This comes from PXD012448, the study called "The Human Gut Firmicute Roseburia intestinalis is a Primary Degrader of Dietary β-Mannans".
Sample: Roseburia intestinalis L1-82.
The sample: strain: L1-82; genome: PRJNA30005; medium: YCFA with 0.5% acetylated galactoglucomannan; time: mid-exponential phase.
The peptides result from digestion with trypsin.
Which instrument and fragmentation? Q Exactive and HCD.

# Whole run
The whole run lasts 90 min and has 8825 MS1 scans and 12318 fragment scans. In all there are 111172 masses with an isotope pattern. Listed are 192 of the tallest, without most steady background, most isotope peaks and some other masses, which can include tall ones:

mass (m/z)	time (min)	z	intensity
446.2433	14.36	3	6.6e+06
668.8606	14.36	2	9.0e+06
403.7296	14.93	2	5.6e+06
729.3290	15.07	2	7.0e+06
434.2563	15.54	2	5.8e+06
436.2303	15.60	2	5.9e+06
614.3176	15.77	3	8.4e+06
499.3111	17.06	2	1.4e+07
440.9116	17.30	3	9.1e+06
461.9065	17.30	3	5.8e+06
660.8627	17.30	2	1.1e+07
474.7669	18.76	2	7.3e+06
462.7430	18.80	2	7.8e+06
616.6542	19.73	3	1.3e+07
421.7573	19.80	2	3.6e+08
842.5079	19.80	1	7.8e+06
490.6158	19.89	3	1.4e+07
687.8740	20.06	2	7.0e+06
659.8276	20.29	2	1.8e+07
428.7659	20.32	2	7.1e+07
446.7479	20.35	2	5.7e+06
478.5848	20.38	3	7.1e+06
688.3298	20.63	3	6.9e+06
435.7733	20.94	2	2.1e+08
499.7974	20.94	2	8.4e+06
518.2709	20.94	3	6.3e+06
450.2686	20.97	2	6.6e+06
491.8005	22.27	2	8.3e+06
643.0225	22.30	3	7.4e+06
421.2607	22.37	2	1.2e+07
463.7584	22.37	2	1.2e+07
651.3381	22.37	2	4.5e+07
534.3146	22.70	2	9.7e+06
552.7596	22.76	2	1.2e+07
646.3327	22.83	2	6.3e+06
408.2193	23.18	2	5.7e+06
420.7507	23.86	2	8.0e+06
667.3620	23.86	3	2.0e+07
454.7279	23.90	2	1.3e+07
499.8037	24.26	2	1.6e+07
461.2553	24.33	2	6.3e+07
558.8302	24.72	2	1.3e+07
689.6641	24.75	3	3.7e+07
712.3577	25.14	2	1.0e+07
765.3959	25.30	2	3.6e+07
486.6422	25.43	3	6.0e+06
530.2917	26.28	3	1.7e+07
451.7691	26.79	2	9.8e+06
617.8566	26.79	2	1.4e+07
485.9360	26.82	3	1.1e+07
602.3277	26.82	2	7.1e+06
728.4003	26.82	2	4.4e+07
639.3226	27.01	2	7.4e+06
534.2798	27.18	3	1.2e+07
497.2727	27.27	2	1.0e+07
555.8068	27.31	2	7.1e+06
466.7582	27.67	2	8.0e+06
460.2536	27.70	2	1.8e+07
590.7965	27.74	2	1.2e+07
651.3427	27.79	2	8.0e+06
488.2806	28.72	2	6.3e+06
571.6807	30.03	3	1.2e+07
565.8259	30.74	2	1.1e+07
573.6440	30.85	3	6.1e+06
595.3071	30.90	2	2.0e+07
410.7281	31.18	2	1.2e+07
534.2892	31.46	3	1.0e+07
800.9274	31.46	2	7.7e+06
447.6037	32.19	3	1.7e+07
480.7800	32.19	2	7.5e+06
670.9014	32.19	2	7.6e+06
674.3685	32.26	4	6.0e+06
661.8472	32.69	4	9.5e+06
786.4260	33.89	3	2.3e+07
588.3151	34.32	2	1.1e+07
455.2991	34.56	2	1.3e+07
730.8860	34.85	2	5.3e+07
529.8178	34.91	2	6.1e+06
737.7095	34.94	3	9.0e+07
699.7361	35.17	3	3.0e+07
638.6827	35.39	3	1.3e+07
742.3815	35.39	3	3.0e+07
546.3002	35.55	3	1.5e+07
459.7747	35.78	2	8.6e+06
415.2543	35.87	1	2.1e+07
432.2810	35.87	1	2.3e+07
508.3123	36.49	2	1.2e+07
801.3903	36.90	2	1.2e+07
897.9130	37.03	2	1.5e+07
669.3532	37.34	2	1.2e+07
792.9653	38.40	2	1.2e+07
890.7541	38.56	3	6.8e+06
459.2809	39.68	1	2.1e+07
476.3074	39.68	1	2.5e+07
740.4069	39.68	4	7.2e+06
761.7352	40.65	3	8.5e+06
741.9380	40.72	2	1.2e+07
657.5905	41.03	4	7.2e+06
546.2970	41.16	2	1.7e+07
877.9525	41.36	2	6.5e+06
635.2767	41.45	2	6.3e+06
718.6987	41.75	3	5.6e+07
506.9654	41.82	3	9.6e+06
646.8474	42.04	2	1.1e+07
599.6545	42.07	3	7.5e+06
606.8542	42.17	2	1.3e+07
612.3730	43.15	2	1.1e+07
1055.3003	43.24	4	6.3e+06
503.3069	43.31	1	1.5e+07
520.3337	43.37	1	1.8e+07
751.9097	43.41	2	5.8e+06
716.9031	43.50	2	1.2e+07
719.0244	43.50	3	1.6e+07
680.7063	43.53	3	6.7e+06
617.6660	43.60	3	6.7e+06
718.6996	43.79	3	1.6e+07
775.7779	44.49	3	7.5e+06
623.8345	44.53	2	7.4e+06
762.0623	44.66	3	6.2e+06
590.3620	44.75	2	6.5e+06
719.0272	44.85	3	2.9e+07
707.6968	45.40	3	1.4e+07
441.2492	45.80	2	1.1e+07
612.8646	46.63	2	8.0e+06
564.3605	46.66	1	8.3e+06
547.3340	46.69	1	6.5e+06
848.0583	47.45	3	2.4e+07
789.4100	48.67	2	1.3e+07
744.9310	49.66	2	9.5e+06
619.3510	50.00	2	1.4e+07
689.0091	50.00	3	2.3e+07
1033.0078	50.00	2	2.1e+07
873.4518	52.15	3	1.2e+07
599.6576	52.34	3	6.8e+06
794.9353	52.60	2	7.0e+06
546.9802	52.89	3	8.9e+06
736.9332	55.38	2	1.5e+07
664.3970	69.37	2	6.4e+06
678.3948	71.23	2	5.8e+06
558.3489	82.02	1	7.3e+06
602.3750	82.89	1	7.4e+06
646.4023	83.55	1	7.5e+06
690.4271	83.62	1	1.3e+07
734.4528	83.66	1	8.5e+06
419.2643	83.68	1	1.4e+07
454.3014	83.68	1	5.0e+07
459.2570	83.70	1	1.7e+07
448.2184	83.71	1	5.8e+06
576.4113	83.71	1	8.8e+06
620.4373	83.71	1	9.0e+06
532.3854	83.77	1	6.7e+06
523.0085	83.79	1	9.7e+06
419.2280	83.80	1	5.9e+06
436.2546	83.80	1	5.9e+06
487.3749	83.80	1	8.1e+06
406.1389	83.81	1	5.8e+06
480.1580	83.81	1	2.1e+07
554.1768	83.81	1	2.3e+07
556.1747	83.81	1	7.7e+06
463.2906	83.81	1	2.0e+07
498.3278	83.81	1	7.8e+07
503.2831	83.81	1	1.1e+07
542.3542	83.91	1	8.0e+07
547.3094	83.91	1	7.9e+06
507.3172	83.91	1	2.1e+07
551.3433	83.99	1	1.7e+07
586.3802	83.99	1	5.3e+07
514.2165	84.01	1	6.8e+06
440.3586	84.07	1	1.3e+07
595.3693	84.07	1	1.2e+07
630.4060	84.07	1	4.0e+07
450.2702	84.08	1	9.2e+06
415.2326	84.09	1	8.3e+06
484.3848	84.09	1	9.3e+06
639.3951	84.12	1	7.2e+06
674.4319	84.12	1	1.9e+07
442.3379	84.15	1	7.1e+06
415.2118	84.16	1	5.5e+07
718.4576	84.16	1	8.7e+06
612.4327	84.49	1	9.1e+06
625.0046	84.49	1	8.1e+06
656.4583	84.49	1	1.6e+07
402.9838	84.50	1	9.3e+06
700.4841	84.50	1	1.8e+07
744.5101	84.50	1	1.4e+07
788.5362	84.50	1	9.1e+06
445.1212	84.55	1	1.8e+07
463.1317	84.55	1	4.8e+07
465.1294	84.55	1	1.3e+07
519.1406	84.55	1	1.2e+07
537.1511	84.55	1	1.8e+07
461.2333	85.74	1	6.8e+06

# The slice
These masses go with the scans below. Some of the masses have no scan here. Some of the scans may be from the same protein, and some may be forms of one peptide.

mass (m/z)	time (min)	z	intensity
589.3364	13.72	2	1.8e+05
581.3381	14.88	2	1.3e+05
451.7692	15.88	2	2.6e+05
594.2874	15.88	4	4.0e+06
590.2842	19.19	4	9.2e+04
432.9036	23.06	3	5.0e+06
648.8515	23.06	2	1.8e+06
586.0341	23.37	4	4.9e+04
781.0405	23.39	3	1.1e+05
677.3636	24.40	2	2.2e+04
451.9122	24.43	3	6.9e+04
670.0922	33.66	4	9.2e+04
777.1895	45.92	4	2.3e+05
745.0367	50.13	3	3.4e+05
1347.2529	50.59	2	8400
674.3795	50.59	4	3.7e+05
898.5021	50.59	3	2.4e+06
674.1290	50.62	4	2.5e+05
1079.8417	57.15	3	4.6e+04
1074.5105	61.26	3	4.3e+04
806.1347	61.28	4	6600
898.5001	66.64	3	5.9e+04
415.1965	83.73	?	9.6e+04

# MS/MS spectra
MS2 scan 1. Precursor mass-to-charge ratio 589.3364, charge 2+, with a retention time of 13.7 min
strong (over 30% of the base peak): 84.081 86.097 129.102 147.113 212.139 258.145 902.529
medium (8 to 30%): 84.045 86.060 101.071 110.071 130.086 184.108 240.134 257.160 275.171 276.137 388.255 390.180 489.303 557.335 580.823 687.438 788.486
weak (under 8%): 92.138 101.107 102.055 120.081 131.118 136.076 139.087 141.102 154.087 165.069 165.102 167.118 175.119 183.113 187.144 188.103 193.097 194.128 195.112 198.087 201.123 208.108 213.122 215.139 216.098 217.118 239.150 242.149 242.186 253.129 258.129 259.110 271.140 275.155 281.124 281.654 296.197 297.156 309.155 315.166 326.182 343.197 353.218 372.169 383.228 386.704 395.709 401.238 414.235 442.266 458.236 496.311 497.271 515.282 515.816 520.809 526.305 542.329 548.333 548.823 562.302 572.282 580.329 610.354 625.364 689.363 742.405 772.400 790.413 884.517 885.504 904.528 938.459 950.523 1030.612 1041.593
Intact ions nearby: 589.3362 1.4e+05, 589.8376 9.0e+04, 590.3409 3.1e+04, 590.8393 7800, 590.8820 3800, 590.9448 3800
Top hit: M(ox)KNTVVTLQK (confident)
Fragment annotation: {"84.05": "Imm-Q-NH3", "84.08": "Imm-K-NH3", "86.10": "Imm-L/I", "101.07": "Imm-Q", "101.11": "Imm-K", "129.10": "y1-H2O", "130.09": "y1-NH3", "147.11": "y1", "183.11": "TV-H2O internal", "187.14": "TL-CO internal", "188.10": "NT-CO internal", "198.09": "NT-H2O internal", "201.12": "TV internal", "212.14": "b2-CH4SO", "215.14": "TL internal", "216.10": "NT internal", "242.15": "LQ internal", "257.16": "y2-H2O", "258.13": "b2-H2O", "258.15": "y2-NH3", "259.11": "b2-NH3", "275.17": "y2", "276.14": "b2", "297.16": "NTV-H2O internal", "315.17": "NTV internal", "326.18": "b3-CH4SO", "343.20": "TLQ internal", "372.17": "b3-H2O", "386.70": "b7-H2O++", "388.26": "y3", "390.18": "b3", "395.71": "b7++", "401.24": "TVVT internal", "414.24": "NTVV internal", "442.27": "VTLQ internal", "489.30": "y4", "515.82": "y9++", "557.34": "parent-CH4SO++", "572.28": "b5-H2O", "580.33": "parent-H2O++", "580.82": "parent-NH3++", "625.36": "b6-CH4SO", "687.44": "y6", "689.36": "b6", "772.40": "b7-H2O", "788.49": "y7", "790.41": "b7", "884.52": "y8-H2O", "885.50": "y8-NH3", "902.53": "y8"}

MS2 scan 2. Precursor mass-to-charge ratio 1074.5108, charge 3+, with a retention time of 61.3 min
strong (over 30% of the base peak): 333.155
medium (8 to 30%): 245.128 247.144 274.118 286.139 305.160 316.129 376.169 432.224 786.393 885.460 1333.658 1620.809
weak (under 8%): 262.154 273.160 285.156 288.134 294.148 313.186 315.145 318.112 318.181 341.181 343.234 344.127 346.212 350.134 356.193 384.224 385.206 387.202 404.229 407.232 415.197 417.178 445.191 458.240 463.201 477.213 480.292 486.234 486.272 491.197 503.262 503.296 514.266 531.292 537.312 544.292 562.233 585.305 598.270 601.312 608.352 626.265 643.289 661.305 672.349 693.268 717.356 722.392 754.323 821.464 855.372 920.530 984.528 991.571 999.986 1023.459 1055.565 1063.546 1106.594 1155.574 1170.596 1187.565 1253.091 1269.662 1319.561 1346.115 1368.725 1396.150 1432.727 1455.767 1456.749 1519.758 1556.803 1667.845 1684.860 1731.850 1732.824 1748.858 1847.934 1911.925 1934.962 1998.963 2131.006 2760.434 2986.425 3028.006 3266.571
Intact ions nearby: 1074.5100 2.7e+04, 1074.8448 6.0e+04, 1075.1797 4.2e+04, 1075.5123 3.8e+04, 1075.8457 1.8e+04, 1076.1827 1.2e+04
Top hit: NAFVVADMPFMSYQTSVYDAVVNAGHLM(ox)K (confident)
Fragment annotation: {"245.13": "PF internal", "247.14": "FV internal", "285.16": "VNA internal", "286.14": "VAD internal", "294.15": "y2", "305.16": "a3", "313.19": "VVN internal", "315.15": "b3-H2O", "316.13": "b3-NH3", "318.11": "ADM internal", "318.18": "AFV internal", "333.16": "b3", "343.23": "y3-CH4SO", "344.13": "DMP internal", "346.21": "FVV internal", "350.13": "YDA internal", "376.17": "MPF internal", "384.22": "AVVN internal", "385.21": "VVAD internal", "404.23": "a4", "407.23": "y3", "415.20": "b4-NH3", "417.18": "VADM internal", "432.22": "b4", "463.20": "PFMS internal", "480.29": "y4-CH4SO", "491.20": "DMPF internal", "503.30": "a5", "514.27": "b5-NH3", "531.29": "b5", "537.31": "y5-CH4SO", "544.29": "y4", "585.31": "b6-NH3", "601.31": "y5", "608.35": "y6-CH4SO", "626.27": "PFMSY internal", "672.35": "y6", "717.36": "b7", "722.39": "y7-CH4SO", "754.32": "PFMSYQ internal", "786.39": "y7", "821.46": "y8-CH4SO", "885.46": "y8", "920.53": "y9-CH4SO", "984.53": "y9", "991.57": "y10-CH4SO", "999.99": "y18++", "1055.57": "y10", "1106.59": "y11-CH4SO", "1170.60": "y11", "1187.57": "y21++", "1253.09": "y22++", "1269.66": "y12-CH4SO", "1333.66": "y12", "1346.12": "y24++", "1368.73": "y13-CH4SO", "1432.73": "y13", "1455.77": "y14-CH4SO", "1519.76": "y14", "1556.80": "y15-CH4SO", "1620.81": "y15", "1684.86": "y16-CH4SO", "1731.85": "y16-NH3", "1748.86": "y16", "1847.93": "y17-CH4SO", "1911.93": "y17", "1934.96": "y18-CH4SO", "1998.96": "y18"}

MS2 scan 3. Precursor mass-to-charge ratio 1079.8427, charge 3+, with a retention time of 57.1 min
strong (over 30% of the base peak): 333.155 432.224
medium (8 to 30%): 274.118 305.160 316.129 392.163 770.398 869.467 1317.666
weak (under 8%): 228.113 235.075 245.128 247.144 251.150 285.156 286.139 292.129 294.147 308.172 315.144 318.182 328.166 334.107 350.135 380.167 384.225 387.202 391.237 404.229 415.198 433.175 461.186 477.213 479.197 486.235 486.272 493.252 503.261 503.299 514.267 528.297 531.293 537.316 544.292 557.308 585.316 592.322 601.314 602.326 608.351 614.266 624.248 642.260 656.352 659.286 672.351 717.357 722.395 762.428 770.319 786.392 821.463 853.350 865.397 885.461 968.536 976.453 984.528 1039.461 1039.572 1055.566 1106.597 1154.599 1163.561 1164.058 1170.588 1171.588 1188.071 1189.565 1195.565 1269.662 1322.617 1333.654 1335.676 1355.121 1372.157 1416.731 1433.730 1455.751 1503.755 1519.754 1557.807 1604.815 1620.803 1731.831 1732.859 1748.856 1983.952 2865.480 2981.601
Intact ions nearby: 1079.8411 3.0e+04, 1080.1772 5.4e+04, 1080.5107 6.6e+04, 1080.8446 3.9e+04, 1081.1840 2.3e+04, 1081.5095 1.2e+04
Compared with scan 2, the neutral mass is about 16.00 Da heavier. Recurring here: scan 2's y8, y9, y10, y11, y12, y14, y15 and y16. Shifted by that mass, divided by the ion's charge: scan 2's y21++ to 1195.57.
Top hit: NAFVVADMPFM(ox)SYQTSVYDAVVNAGHLM(ox)K (leaning) / NAFVVADM(ox)PFM(ox)SYQTSVYDAVVNAGHLMK (doubtful) / NAFVVADM(ox)PFMSYQTSVYDAVVNAGHLM(ox)K (doubtful)
The site of the modification is ambiguous.
Fragment annotation (best match): {"235.08": "M(ox)S internal", "245.13": "PF internal", "247.14": "FV internal", "251.15": "HL internal", "285.16": "VNA internal", "286.14": "VAD internal", "292.13": "YQ internal", "294.15": "y2", "305.16": "a3", "308.17": "GHL internal", "315.14": "b3-H2O", "316.13": "b3-NH3", "318.18": "AFV internal", "328.17": "y6-NH3++", "333.16": "b3", "350.14": "YDA internal", "380.17": "NAGH internal", "384.23": "AVVN internal", "392.16": "PFM(ox) internal", "404.23": "a4", "415.20": "b4-NH3", "432.22": "b4", "479.20": "PFM(ox)S internal", "503.30": "a5", "514.27": "b5-NH3", "531.29": "b5", "537.32": "y5-CH4SO", "544.29": "y4", "601.31": "y5", "602.33": "b6", "608.35": "y6-CH4SO", "642.26": "PFM(ox)SY internal", "672.35": "y6", "717.36": "b7", "722.40": "y7-CH4SO", "770.32": "PFM(ox)SYQ internal", "786.39": "y7", "821.46": "y8-CH4SO", "885.46": "y8", "984.53": "y9", "1055.57": "y10", "1106.60": "y11-CH4SO", "1163.56": "y21-CH4SO++", "1164.06": "y21-CH4SO++ isotope", "1170.59": "y11", "1171.59": "y11 isotope", "1195.57": "y21++", "1269.66": "y12-CH4SO", "1333.65": "y12", "1455.75": "y14-CH4SO", "1519.75": "y14", "1620.80": "y15", "1731.83": "y16-NH3", "1748.86": "y16"}

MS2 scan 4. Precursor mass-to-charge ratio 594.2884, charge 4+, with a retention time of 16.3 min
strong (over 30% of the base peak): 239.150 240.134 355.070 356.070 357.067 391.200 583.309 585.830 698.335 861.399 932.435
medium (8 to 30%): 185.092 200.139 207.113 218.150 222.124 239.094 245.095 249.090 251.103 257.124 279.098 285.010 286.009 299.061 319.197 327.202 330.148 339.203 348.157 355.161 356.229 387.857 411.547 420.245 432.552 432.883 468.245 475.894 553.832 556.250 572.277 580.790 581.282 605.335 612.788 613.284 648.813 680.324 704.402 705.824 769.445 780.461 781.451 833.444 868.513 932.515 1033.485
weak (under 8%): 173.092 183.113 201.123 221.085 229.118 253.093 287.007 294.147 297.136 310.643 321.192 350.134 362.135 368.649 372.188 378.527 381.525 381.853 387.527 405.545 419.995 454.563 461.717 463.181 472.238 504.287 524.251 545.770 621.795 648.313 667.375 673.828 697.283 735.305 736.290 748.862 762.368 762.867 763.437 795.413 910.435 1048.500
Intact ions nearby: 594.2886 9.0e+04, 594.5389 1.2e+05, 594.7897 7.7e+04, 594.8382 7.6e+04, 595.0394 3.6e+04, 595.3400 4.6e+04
Top hit: QKDEHDKITM(ox)VTAYDYTTAK (confident)
Fragment annotation: {"200.14": "y2-H2O", "201.12": "y2-NH3", "218.15": "y2", "239.15": "b2-H2O", "240.13": "b2-NH3", "310.64": "b5-H2O++", "319.20": "y3", "330.15": "TM(ox)V-H2O internal", "348.16": "TM(ox)V internal", "350.13": "AYD internal", "355.16": "b3-NH3", "368.65": "b6-NH3++", "372.19": "b3", "420.25": "y4", "583.31": "y5", "612.79": "b10-H2O++", "613.28": "b10-NH3++", "621.80": "b10++", "680.32": "y6-H2O", "698.34": "y6", "735.31": "b6-H2O", "736.29": "b6-NH3", "748.86": "b13-NH3++", "861.40": "y7", "932.44": "y8", "1033.49": "y9"}

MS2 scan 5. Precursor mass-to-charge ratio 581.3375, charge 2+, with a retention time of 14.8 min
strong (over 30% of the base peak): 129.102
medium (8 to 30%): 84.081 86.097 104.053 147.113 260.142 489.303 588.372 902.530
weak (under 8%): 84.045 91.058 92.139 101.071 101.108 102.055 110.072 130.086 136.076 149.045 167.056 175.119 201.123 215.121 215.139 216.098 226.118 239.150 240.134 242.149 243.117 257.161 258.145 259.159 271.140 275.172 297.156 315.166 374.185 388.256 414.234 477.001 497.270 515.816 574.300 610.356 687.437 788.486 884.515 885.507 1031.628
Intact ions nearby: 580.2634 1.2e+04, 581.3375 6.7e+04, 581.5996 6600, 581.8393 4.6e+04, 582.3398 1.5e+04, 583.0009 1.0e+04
Against scan 1, the neutral mass is about 16.00 Da lighter. Shared peaks include scan 1's y1, y2, y3, y4, y6, y7, y8 and y9++. Moved by the same mass: scan 1's b2 to 260.14, b3 to 374.19.
Top hit: MKNTVVTLQK (confident)
Fragment annotation: {"84.05": "Imm-Q-NH3", "84.08": "Imm-K-NH3", "86.10": "Imm-L/I", "101.07": "Imm-Q", "101.11": "Imm-K", "104.05": "Imm-M", "129.10": "y1-H2O", "130.09": "y1-NH3", "147.11": "y1", "243.12": "b2-NH3", "257.16": "y2-H2O", "258.15": "y2-NH3", "260.14": "b2", "275.17": "y2", "297.16": "NTV-H2O internal", "315.17": "NTV internal", "374.19": "b3", "388.26": "y3", "414.23": "NTVV internal", "489.30": "y4", "515.82": "y9++", "574.30": "b5", "588.37": "y5", "687.44": "y6", "788.49": "y7", "884.52": "y8-H2O", "885.51": "y8-NH3", "902.53": "y8"}

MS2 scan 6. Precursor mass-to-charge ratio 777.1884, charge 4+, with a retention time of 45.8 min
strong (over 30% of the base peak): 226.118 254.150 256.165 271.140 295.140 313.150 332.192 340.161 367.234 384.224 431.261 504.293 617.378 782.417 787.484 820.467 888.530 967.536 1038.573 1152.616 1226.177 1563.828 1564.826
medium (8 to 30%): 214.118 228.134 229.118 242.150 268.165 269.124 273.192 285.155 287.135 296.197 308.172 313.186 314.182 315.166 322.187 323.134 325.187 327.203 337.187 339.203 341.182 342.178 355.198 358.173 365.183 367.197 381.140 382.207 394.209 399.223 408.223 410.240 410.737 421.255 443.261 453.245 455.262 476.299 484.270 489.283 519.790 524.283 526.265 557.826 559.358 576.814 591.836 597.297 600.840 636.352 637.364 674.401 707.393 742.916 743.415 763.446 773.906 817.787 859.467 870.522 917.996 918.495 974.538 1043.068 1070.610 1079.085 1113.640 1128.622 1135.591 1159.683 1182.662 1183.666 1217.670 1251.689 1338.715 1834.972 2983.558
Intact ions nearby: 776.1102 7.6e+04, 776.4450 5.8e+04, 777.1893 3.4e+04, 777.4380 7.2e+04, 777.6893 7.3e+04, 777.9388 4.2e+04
Top hit: AIAQASIPVVAHLGLTPQSVNAFGGFKVQGK (confident)
Fragment annotation: {"214.12": "VN internal", "226.12": "PQ internal", "228.13": "VQ internal", "256.17": "b3", "269.12": "QAS-H2O internal", "271.14": "AQA internal", "285.16": "VNA internal", "287.14": "QAS internal", "295.14": "PQS-H2O internal", "296.20": "PVV internal", "308.17": "VAH internal", "313.15": "PQS internal", "313.19": "IAQ internal", "314.18": "y3-H2O", "315.17": "y3-NH3", "322.19": "AHL internal", "332.19": "y3", "358.17": "AQAS internal", "367.20": "b4-NH3", "367.23": "PVVA internal", "384.22": "b4", "410.74": "y8++", "421.26": "VAHL internal", "431.26": "y4", "455.26": "b5", "484.27": "y9++", "504.29": "PVVAH internal", "519.79": "y10++", "524.28": "b6-H2O", "526.27": "PQSVN internal", "559.36": "y5", "576.81": "y11++", "597.30": "PQSVNA internal", "617.38": "PVVAHL internal", "637.36": "b7-H2O", "763.45": "y7", "773.91": "y15-NH3++", "782.42": "y15++", "817.79": "y24+++", "820.47": "y8", "918.00": "y18++", "918.50": "y18++ isotope", "967.54": "y9", "974.54": "y19++", "1038.57": "y10", "1043.07": "y20++", "1135.59": "y11-NH3", "1152.62": "y11", "1217.67": "y24-NH3++", "1226.18": "y24++", "1251.69": "y12", "1338.72": "y13", "1563.83": "y15", "1564.83": "y15 isotope", "1834.97": "y18"}

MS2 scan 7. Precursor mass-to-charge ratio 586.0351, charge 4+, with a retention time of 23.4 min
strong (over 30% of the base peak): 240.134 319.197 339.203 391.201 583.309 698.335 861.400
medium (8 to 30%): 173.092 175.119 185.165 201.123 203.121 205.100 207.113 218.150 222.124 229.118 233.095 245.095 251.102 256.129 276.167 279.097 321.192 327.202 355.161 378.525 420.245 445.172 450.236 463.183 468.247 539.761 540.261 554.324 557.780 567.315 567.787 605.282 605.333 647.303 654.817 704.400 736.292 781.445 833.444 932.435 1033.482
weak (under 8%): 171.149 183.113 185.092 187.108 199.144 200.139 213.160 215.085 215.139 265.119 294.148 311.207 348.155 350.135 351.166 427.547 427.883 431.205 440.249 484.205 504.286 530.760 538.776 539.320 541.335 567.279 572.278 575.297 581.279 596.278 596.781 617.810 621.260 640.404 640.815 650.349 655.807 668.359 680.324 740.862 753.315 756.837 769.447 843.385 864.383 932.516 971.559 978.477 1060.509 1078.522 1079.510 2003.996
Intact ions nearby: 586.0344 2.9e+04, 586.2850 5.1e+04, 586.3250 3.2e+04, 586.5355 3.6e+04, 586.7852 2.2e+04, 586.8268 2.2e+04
Compared with scan 4, the neutral mass is about 33.01 Da lighter. Recurring here: that scan's y2, y3, y4, y5, y6, y7, y8 and y9. Shifted by that mass, divided by the ion's charge: scan 4's b10++ to 605.28.
Top hit: (pyro)-QKDEHDKITMVTAYDYTTAK (confident)
Fragment annotation: {"173.09": "TA internal", "200.14": "y2-H2O", "201.12": "y2-NH3", "205.10": "TM-CO internal", "215.09": "TM-H2O internal", "215.14": "IT internal", "218.15": "y2", "222.12": "b2-H2O", "233.10": "TM internal", "240.13": "b2", "251.10": "YD-CO internal", "265.12": "YT internal", "279.10": "YD internal", "319.20": "y3", "350.14": "AYD internal", "355.16": "b3", "420.25": "y4", "431.21": "y7++", "484.21": "b4", "530.76": "b9-H2O++", "539.76": "b9++", "540.26": "b9++ isotope", "557.78": "y10-H2O++", "583.31": "y5", "596.28": "b10-H2O++", "596.78": "b10-H2O++ isotope", "605.28": "b10++", "621.26": "b5", "654.82": "b11++", "680.32": "y6-H2O", "698.34": "y6", "736.29": "b6", "740.86": "b13++", "843.39": "y7-H2O", "861.40": "y7", "864.38": "b7", "932.44": "y8", "1033.48": "y9", "1060.51": "b9-H2O", "1078.52": "b9"}

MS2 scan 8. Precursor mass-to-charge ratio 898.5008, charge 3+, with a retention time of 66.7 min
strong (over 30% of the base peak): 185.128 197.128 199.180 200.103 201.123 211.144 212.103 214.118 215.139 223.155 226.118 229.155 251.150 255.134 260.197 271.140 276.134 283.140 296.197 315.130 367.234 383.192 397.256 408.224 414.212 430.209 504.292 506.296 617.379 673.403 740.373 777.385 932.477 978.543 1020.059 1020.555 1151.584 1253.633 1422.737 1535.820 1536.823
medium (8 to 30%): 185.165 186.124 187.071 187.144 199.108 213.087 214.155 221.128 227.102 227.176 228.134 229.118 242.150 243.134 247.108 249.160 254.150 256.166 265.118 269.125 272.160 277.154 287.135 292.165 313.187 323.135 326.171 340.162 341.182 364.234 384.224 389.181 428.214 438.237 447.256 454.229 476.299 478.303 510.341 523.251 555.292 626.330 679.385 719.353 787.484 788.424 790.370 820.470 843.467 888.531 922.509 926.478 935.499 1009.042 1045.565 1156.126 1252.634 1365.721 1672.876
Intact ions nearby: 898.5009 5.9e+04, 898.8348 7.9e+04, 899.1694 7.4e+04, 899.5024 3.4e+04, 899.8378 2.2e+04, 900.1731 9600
Against scan 6, the neutral mass is about 412.24 Da lighter. Recurring here: that scan's b3 and b4. Shifted by that mass: scan 6's y8 to 408.22 (y4 here), y9 to 555.29 (y5 here), y10 to 626.33 (y6 here), y11 to 740.37 (y7 here), y13 to 926.48 (y9 here).
Top hit: AIAQASIPVVAHLGLTPQSVNAFGGFK (confident)
Fragment annotation: {"185.13": "b2", "256.17": "b3", "277.15": "y2-NH3", "384.22": "b4", "408.22": "y4", "438.24": "b5-NH3", "555.29": "y5", "626.33": "y6", "740.37": "y7", "926.48": "y9", "1020.06": "y20++", "1020.56": "y20++ isotope", "1151.58": "y11", "1252.63": "y12", "1253.63": "y12 isotope", "1365.72": "y13", "1422.74": "y14", "1535.82": "y15", "1536.82": "y15 isotope", "1672.88": "y16"}

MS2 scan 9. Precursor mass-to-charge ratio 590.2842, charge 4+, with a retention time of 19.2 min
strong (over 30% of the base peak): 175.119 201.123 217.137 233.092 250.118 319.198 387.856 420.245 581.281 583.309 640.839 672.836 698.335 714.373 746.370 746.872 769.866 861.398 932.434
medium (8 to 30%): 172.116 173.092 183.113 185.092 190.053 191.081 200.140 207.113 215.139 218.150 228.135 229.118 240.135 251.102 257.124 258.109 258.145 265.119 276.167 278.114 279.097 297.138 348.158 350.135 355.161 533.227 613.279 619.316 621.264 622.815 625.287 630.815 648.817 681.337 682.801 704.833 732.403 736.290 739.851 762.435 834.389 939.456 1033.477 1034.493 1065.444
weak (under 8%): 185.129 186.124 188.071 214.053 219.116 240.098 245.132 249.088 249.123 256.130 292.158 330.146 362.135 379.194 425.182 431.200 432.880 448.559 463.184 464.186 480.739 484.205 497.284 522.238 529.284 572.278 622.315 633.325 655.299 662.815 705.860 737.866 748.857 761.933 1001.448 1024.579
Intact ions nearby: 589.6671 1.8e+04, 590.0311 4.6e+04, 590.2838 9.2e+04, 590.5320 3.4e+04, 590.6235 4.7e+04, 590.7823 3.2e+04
Compared with scan 4, this peptide measures about 16.02 Da lighter. The peaks in common include scan 4's y2, y3, y4, y5, y6, y7, y8 and y9.
Top hit: QKDEHDKITMVTAYDYTTAK (fairly confident)
Fragment annotation: {"200.14": "y2-H2O", "201.12": "y2-NH3", "218.15": "y2", "240.14": "b2-NH3", "292.16": "y5++", "319.20": "y3", "350.14": "AYD internal", "355.16": "b3-NH3", "420.25": "y4", "431.20": "y7++", "484.21": "b4-NH3", "583.31": "y5", "621.26": "b5-NH3", "698.34": "y6", "736.29": "b6-NH3", "861.40": "y7", "932.43": "y8", "1033.48": "y9"}

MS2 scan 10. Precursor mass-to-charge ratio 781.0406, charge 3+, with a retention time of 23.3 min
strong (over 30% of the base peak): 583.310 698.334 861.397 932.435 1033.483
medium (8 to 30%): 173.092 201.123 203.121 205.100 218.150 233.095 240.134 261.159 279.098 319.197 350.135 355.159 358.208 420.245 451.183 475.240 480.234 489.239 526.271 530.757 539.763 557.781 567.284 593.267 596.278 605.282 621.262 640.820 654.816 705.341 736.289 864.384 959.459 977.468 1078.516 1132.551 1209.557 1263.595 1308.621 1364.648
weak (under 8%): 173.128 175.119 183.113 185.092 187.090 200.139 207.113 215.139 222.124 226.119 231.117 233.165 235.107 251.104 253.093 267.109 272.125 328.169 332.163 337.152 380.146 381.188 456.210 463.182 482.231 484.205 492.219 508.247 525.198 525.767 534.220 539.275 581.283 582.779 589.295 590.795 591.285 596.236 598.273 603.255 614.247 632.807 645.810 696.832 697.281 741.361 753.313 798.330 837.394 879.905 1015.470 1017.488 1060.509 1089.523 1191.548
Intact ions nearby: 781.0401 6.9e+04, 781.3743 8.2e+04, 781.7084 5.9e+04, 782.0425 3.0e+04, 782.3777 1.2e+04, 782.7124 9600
Same neutral mass as scan 7, at another charge and at about the same time. Shared peaks include scan 7's y2, y3, y4, y5, y6, y7, y8 and y9.
Top hit: (pyro)-QKDEHDKITMVTAYDYTTAK (confident)
Fragment annotation: {"173.09": "TA internal", "200.14": "y2-H2O", "201.12": "y2-NH3", "203.12": "MV-CO internal", "205.10": "TM-CO internal", "207.11": "AY-CO internal", "215.14": "IT internal", "218.15": "y2", "222.12": "b2-H2O", "231.12": "MV internal", "233.10": "TM internal", "235.11": "AY internal", "240.13": "b2", "251.10": "YD-CO internal", "253.09": "HD internal", "267.11": "EH internal", "279.10": "YD internal", "319.20": "y3", "332.16": "TMV internal", "337.15": "b3-H2O", "350.14": "AYD internal", "355.16": "b3", "380.15": "DYT internal", "381.19": "HDK internal", "420.25": "y4", "451.18": "TAYD internal", "456.21": "a4", "480.23": "b8-H2O++", "484.21": "b4", "489.24": "b8++", "530.76": "b9-H2O++", "539.76": "b9++", "583.31": "y5", "593.27": "a5", "596.28": "b10-H2O++", "603.26": "b5-H2O", "605.28": "b10++", "621.26": "b5", "645.81": "b11-H2O++", "654.82": "b11++", "696.83": "b12-NH3++", "698.33": "y6", "705.34": "b12++", "736.29": "b6", "861.40": "y7", "864.38": "b7", "879.91": "b15++", "932.44": "y8", "959.46": "b8-H2O", "977.47": "b8", "1015.47": "y9-H2O", "1033.48": "y9", "1060.51": "b9-H2O", "1078.52": "b9", "1132.55": "y10", "1191.55": "b10-H2O", "1209.56": "b10", "1263.60": "y11", "1308.62": "b11", "1364.65": "y12"}

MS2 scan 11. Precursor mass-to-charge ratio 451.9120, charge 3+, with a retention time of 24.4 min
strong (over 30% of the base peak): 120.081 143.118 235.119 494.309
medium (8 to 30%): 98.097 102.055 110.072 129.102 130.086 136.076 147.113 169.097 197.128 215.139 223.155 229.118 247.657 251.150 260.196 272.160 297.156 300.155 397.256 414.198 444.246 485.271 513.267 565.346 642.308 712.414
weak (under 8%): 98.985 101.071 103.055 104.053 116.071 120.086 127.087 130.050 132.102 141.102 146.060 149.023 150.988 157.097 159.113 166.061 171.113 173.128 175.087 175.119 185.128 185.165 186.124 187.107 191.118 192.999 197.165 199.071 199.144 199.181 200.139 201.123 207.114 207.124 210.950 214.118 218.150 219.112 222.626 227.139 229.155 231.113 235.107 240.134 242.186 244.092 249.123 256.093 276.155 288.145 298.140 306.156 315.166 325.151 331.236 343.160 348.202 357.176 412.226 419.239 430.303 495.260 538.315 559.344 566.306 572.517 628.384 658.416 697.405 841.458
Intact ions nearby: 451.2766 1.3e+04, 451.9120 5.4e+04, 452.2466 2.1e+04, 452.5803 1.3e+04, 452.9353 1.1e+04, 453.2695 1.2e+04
Top hit: (cam)-LEGGVEFAPHIK (fairly confident)
Fragment annotation: {"102.06": "Imm-E", "110.07": "Imm-H", "120.08": "Imm-F", "129.10": "y1-H2O", "130.09": "y1-NH3", "141.10": "AP-CO internal", "143.12": "a1", "147.11": "y1", "157.10": "GV internal", "169.10": "AP internal", "171.11": "b1", "191.12": "FA-CO internal", "201.12": "VE-CO internal", "207.12": "PH-CO internal", "214.12": "GGV internal", "219.11": "FA internal", "223.16": "HI-CO internal", "229.12": "VE internal", "235.12": "PH internal", "242.19": "y2-H2O", "244.09": "EGG internal", "247.66": "y4++", "251.15": "HI internal", "260.20": "y2", "272.16": "a2", "300.16": "b2", "306.16": "APH internal", "343.16": "EGGV internal", "348.20": "PHI internal", "357.18": "b3", "397.26": "y3", "412.23": "y7-H2O++", "414.20": "b4", "419.24": "APHI internal", "485.27": "a5", "494.31": "y4", "495.26": "b5-H2O", "513.27": "b5", "565.35": "y5", "642.31": "b6", "712.41": "y6", "841.46": "y7"}

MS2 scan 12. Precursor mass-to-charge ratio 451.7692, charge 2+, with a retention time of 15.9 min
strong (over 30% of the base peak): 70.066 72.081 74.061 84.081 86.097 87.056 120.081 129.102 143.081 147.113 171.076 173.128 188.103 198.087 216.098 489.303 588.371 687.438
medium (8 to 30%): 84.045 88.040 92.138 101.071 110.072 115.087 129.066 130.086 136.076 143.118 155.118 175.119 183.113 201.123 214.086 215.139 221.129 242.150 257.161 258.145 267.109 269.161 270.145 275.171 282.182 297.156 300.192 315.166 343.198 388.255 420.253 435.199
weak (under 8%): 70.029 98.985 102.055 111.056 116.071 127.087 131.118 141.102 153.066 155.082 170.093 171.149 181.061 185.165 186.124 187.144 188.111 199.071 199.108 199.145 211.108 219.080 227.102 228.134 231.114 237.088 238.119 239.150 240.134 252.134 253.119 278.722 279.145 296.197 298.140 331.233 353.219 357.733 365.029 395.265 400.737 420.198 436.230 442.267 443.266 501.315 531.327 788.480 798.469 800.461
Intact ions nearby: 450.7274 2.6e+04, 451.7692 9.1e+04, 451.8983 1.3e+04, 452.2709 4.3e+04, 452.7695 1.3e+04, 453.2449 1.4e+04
Compared with scan 5, this peptide measures about 259.14 Da lighter. Shared peaks include scan 5's y1, y2, y3, y4, y5, y6 and y7. Shifted by that mass: scan 5's b5 to 315.17 (b3 here).
Top hit: NTVVTLQK (confident)
Fragment annotation: {"72.08": "Imm-V", "74.06": "Imm-T", "84.05": "Imm-Q-NH3", "84.08": "Imm-K-NH3", "86.10": "Imm-L/I", "87.06": "a1", "101.07": "Imm-Q", "129.10": "y1-H2O", "130.09": "y1-NH3", "147.11": "y1", "171.15": "VV-CO internal", "173.13": "TV-CO internal", "183.11": "TV-H2O internal", "187.14": "TL-CO internal", "188.10": "a2", "198.09": "b2-H2O", "199.07": "b2-NH3", "199.15": "VV internal", "201.12": "TV internal", "215.14": "TL internal", "216.10": "b2", "242.15": "LQ internal", "257.16": "y2-H2O", "258.15": "y2-NH3", "275.17": "y2", "282.18": "TVV-H2O internal", "297.16": "b3-H2O", "298.14": "b3-NH3", "300.19": "TVV internal", "315.17": "b3", "343.20": "TLQ internal", "388.26": "y3", "442.27": "VTLQ internal", "489.30": "y4", "588.37": "y5", "687.44": "y6", "788.48": "y7"}

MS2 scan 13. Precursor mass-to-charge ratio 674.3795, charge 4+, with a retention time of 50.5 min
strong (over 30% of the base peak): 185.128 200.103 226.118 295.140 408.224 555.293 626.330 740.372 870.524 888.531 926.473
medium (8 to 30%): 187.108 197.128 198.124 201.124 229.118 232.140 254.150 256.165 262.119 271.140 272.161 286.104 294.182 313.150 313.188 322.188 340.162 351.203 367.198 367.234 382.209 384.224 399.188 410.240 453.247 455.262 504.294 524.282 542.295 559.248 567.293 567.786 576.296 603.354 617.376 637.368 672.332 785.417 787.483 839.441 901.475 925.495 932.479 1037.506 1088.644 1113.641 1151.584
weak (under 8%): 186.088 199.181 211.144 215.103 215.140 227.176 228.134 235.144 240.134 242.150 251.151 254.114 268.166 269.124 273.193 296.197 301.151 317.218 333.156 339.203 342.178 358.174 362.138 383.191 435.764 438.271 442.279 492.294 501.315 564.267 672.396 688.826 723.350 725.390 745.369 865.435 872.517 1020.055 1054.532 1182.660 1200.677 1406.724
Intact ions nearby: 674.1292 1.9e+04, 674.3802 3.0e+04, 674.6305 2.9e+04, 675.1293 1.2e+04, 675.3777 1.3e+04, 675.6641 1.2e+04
Top hit: AIAQASIPVVAHLGLTPQSVNAFGGFK via the M+1 peak (confident)
Fragment annotation: {"185.13": "b2", "186.09": "NA internal", "187.11": "SV internal", "197.13": "PV internal", "198.12": "PQ-CO internal", "200.10": "AQ internal", "201.12": "SI internal", "211.14": "IP internal", "215.14": "LT internal", "226.12": "PQ internal", "251.15": "HL internal", "254.15": "ASI-H2O internal", "256.17": "b3", "262.12": "FGG internal", "271.14": "AQA internal", "272.16": "ASI internal", "294.18": "y2", "295.14": "PQS-H2O internal", "296.20": "PVV internal", "301.15": "SVN internal", "313.15": "PQS internal", "313.19": "IAQ internal", "322.19": "AHL internal", "333.16": "NAF internal", "351.20": "y3", "358.17": "AQAS internal", "367.20": "b4-NH3", "367.23": "PVVA internal", "384.22": "b4", "408.22": "y4", "455.26": "b5", "504.29": "PVVAH internal", "524.28": "b6-H2O", "542.30": "b6", "555.29": "y5", "567.29": "y11-H2O++", "567.79": "y11-NH3++", "576.30": "y11++", "617.38": "PVVAHL internal", "626.33": "y6", "637.37": "b7-H2O", "723.35": "y7-NH3", "740.37": "y7", "839.44": "y8", "926.47": "y9", "1020.06": "y20++", "1037.51": "y10-NH3", "1054.53": "y10", "1151.58": "y11"}

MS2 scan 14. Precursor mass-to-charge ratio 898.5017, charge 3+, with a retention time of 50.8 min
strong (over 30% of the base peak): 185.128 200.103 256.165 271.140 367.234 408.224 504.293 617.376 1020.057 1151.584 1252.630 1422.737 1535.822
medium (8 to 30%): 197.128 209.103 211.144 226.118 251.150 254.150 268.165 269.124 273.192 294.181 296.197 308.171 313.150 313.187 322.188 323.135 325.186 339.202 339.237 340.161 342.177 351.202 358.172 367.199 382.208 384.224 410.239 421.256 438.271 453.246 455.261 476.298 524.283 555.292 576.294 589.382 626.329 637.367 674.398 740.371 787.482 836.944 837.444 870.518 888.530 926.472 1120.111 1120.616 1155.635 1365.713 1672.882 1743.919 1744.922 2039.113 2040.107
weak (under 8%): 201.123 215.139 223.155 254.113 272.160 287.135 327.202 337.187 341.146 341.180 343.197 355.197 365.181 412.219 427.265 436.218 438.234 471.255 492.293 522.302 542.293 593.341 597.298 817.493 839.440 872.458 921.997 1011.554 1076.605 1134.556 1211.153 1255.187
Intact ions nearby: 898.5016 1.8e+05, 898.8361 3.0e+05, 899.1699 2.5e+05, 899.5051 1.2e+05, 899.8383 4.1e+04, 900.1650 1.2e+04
Same precursor as scan 8, but 16 min earlier. Recurring here: that scan's y9, y11, y12, y13, y14, y15, y16 and y20++.
Top hit: AIAQASIPVVAHLGLTPQSVNAFGGFK (confident)
Fragment annotation: {"185.13": "b2", "197.13": "PV internal", "200.10": "AQ internal", "201.12": "SI internal", "209.10": "AH internal", "211.14": "IP internal", "215.14": "LT internal", "223.16": "HL-CO internal", "226.12": "PQ internal", "251.15": "HL internal", "254.15": "ASI-H2O internal", "256.17": "b3", "269.12": "QAS-H2O internal", "271.14": "AQA internal", "272.16": "ASI internal", "287.14": "QAS internal", "294.18": "y2", "296.20": "PVV internal", "308.17": "VAH internal", "313.15": "PQS internal", "313.19": "IAQ internal", "322.19": "AHL internal", "351.20": "y3", "358.17": "AQAS internal", "367.20": "b4-NH3", "367.23": "PVVA internal", "384.22": "b4", "408.22": "y4", "412.22": "PQSV internal", "421.26": "VAHL internal", "427.27": "a5", "438.23": "b5-NH3", "455.26": "b5", "504.29": "PVVAH internal", "524.28": "b6-H2O", "542.29": "b6", "555.29": "y5", "576.29": "y11++", "597.30": "PQSVNA internal", "617.38": "PVVAHL internal", "626.33": "y6", "637.37": "b7-H2O", "740.37": "y7", "836.94": "y16++", "837.44": "y16++ isotope", "839.44": "y8", "872.46": "y17++", "922.00": "y18++", "926.47": "y9", "1020.06": "y20++", "1076.61": "y21++", "1120.11": "y22++", "1120.62": "y22++ isotope", "1134.56": "y11-NH3", "1151.58": "y11", "1155.64": "y23++", "1211.15": "y24-NH3++", "1252.63": "y12", "1255.19": "y25++", "1365.71": "y13", "1422.74": "y14", "1535.82": "y15", "1672.88": "y16", "1743.92": "y17", "1744.92": "y17 isotope", "2039.11": "y20", "2040.11": "y20 isotope"}

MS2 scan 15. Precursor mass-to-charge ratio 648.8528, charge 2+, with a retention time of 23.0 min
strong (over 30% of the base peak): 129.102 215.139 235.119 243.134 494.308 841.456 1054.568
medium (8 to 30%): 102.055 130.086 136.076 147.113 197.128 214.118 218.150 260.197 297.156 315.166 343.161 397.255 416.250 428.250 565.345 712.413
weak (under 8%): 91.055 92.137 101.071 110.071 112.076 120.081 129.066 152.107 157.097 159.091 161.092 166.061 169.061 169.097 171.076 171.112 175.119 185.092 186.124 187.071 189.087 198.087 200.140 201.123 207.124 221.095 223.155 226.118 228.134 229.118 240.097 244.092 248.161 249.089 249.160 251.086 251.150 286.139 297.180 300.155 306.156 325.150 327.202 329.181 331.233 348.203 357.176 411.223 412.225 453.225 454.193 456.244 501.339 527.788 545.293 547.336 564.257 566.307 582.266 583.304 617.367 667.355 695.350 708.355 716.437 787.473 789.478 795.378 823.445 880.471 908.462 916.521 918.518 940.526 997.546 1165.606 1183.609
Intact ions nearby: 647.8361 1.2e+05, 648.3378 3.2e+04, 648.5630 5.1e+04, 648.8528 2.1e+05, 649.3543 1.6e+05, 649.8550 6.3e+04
Relative to scan 11, the neutral mass is about 57.02 Da lighter. Shared peaks include scan 11's y1, y2, y3, y4, y5, y6 and y7. Shifted by that mass: that scan's b2 to 243.13, b3 to 300.16, b4 to 357.18, b5 to 456.24.
Top hit: LEGGVEFAPHIK (confident)
Fragment annotation: {"102.06": "Imm-E", "110.07": "Imm-H", "120.08": "Imm-F", "129.10": "y1-H2O", "130.09": "y1-NH3", "147.11": "y1", "157.10": "GV internal", "169.06": "EG-H2O internal", "169.10": "AP internal", "187.07": "EG internal", "201.12": "VE-CO internal", "207.12": "PH-CO internal", "214.12": "GGV internal", "215.14": "a2", "223.16": "HI-CO internal", "229.12": "VE internal", "235.12": "PH internal", "243.13": "b2", "244.09": "EGG internal", "251.15": "HI internal", "260.20": "y2", "286.14": "GVE internal", "300.16": "b3", "306.16": "APH internal", "329.18": "a4", "343.16": "EGGV internal", "348.20": "PHI internal", "357.18": "b4", "397.26": "y3", "412.23": "y7-H2O++", "428.25": "a5", "453.23": "FAPH internal", "456.24": "b5", "494.31": "y4", "527.79": "y10++", "565.35": "y5", "583.30": "y11-H2O++", "712.41": "y6", "823.45": "y7-H2O", "841.46": "y7", "940.53": "y8", "997.55": "y9", "1054.57": "y10", "1165.61": "y11-H2O", "1183.61": "y11"}

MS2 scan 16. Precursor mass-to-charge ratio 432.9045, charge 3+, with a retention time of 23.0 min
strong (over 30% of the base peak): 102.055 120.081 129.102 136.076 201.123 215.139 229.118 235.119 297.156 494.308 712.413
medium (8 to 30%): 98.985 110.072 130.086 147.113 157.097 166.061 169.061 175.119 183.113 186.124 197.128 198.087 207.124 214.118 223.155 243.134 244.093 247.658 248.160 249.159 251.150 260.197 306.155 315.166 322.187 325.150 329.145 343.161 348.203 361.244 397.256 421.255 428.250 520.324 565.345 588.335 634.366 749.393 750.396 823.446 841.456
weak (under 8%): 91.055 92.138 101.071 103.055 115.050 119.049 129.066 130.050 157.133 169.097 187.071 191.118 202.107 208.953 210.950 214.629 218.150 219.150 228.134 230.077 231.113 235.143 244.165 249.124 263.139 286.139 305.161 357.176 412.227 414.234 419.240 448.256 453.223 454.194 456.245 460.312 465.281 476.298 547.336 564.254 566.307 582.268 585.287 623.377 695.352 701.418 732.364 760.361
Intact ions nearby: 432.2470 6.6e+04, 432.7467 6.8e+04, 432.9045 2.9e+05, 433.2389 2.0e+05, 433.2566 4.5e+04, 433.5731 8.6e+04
The same neutral mass as scan 15, at another charge and at about the same time. The peaks in common include that scan's b5, y1, y2, y3, y4, y5, y6 and y7.
Top hit: LEGGVEFAPHIK (confident)
Fragment annotation: {"102.06": "Imm-E", "110.07": "Imm-H", "120.08": "Imm-F", "129.10": "y1-H2O", "130.09": "y1-NH3", "147.11": "y1", "214.12": "GGV internal", "215.14": "a2", "243.13": "b2", "244.09": "EGG internal", "247.66": "y4++", "260.20": "y2", "286.14": "GVE internal", "306.16": "APH internal", "343.16": "EGGV internal", "348.20": "PHI internal", "357.18": "b4", "397.26": "y3", "412.23": "y7-H2O++", "419.24": "APHI internal", "428.25": "a5", "453.22": "FAPH internal", "456.25": "b5", "476.30": "y4-H2O", "494.31": "y4", "565.35": "y5", "585.29": "b6", "712.41": "y6", "823.45": "y7-H2O", "841.46": "y7"}
Probable second peptide in the scan: KFTAQVYVLTK, charge 3, m/z 433.26; its peaks: y2 248.16, y3 361.24, b4 448.26, y4 460.31, y5 623.38

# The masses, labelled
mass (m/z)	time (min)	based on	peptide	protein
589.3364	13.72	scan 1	M(ox)KNTVVTLQK	panB
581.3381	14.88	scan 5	MKNTVVTLQK	panB
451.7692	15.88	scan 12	NTVVTLQK	panB
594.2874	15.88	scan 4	QKDEHDKITM(ox)VTAYDYTTAK	panB
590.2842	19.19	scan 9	QKDEHDKITMVTAYDYTTAK	panB
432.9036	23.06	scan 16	LEGGVEFAPHIK	panB
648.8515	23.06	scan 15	LEGGVEFAPHIK	panB
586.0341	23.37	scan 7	(pyro)-QKDEHDKITMVTAYDYTTAK	panB
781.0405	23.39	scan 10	(pyro)-QKDEHDKITMVTAYDYTTAK	panB
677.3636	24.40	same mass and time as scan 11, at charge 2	(cam)-LEGGVEFAPHIK	panB
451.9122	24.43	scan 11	(cam)-LEGGVEFAPHIK	panB
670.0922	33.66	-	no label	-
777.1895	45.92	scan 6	AIAQASIPVVAHLGLTPQSVNAFGGFKVQGK	panB
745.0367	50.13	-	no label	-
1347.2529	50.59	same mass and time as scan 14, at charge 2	AIAQASIPVVAHLGLTPQSVNAFGGFK	panB
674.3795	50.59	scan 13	AIAQASIPVVAHLGLTPQSVNAFGGFK via the M+1 peak	panB
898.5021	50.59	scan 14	AIAQASIPVVAHLGLTPQSVNAFGGFK	panB
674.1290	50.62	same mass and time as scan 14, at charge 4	AIAQASIPVVAHLGLTPQSVNAFGGFK	panB
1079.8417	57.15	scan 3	NAFVVADMPFM(ox)SYQTSVYDAVVNAGHLM(ox)K (site uncertain)	panB
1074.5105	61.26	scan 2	NAFVVADMPFMSYQTSVYDAVVNAGHLM(ox)K	panB
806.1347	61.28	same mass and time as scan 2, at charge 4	NAFVVADMPFMSYQTSVYDAVVNAGHLM(ox)K	panB
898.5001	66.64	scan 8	AIAQASIPVVAHLGLTPQSVNAFGGFK	panB
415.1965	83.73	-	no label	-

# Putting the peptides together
- Scans 1, 2, 3, 4, 5, 6, 7, 8, 9, 10, 11, 12, 13, 14, 15 and 16: 7 peptides of 3-methyl-2-oxobutanoate hydroxymethyltransferase (panB, C7GCJ1). These scans cover residues 3-32, 79-107 and 116-158 of its 277 residues.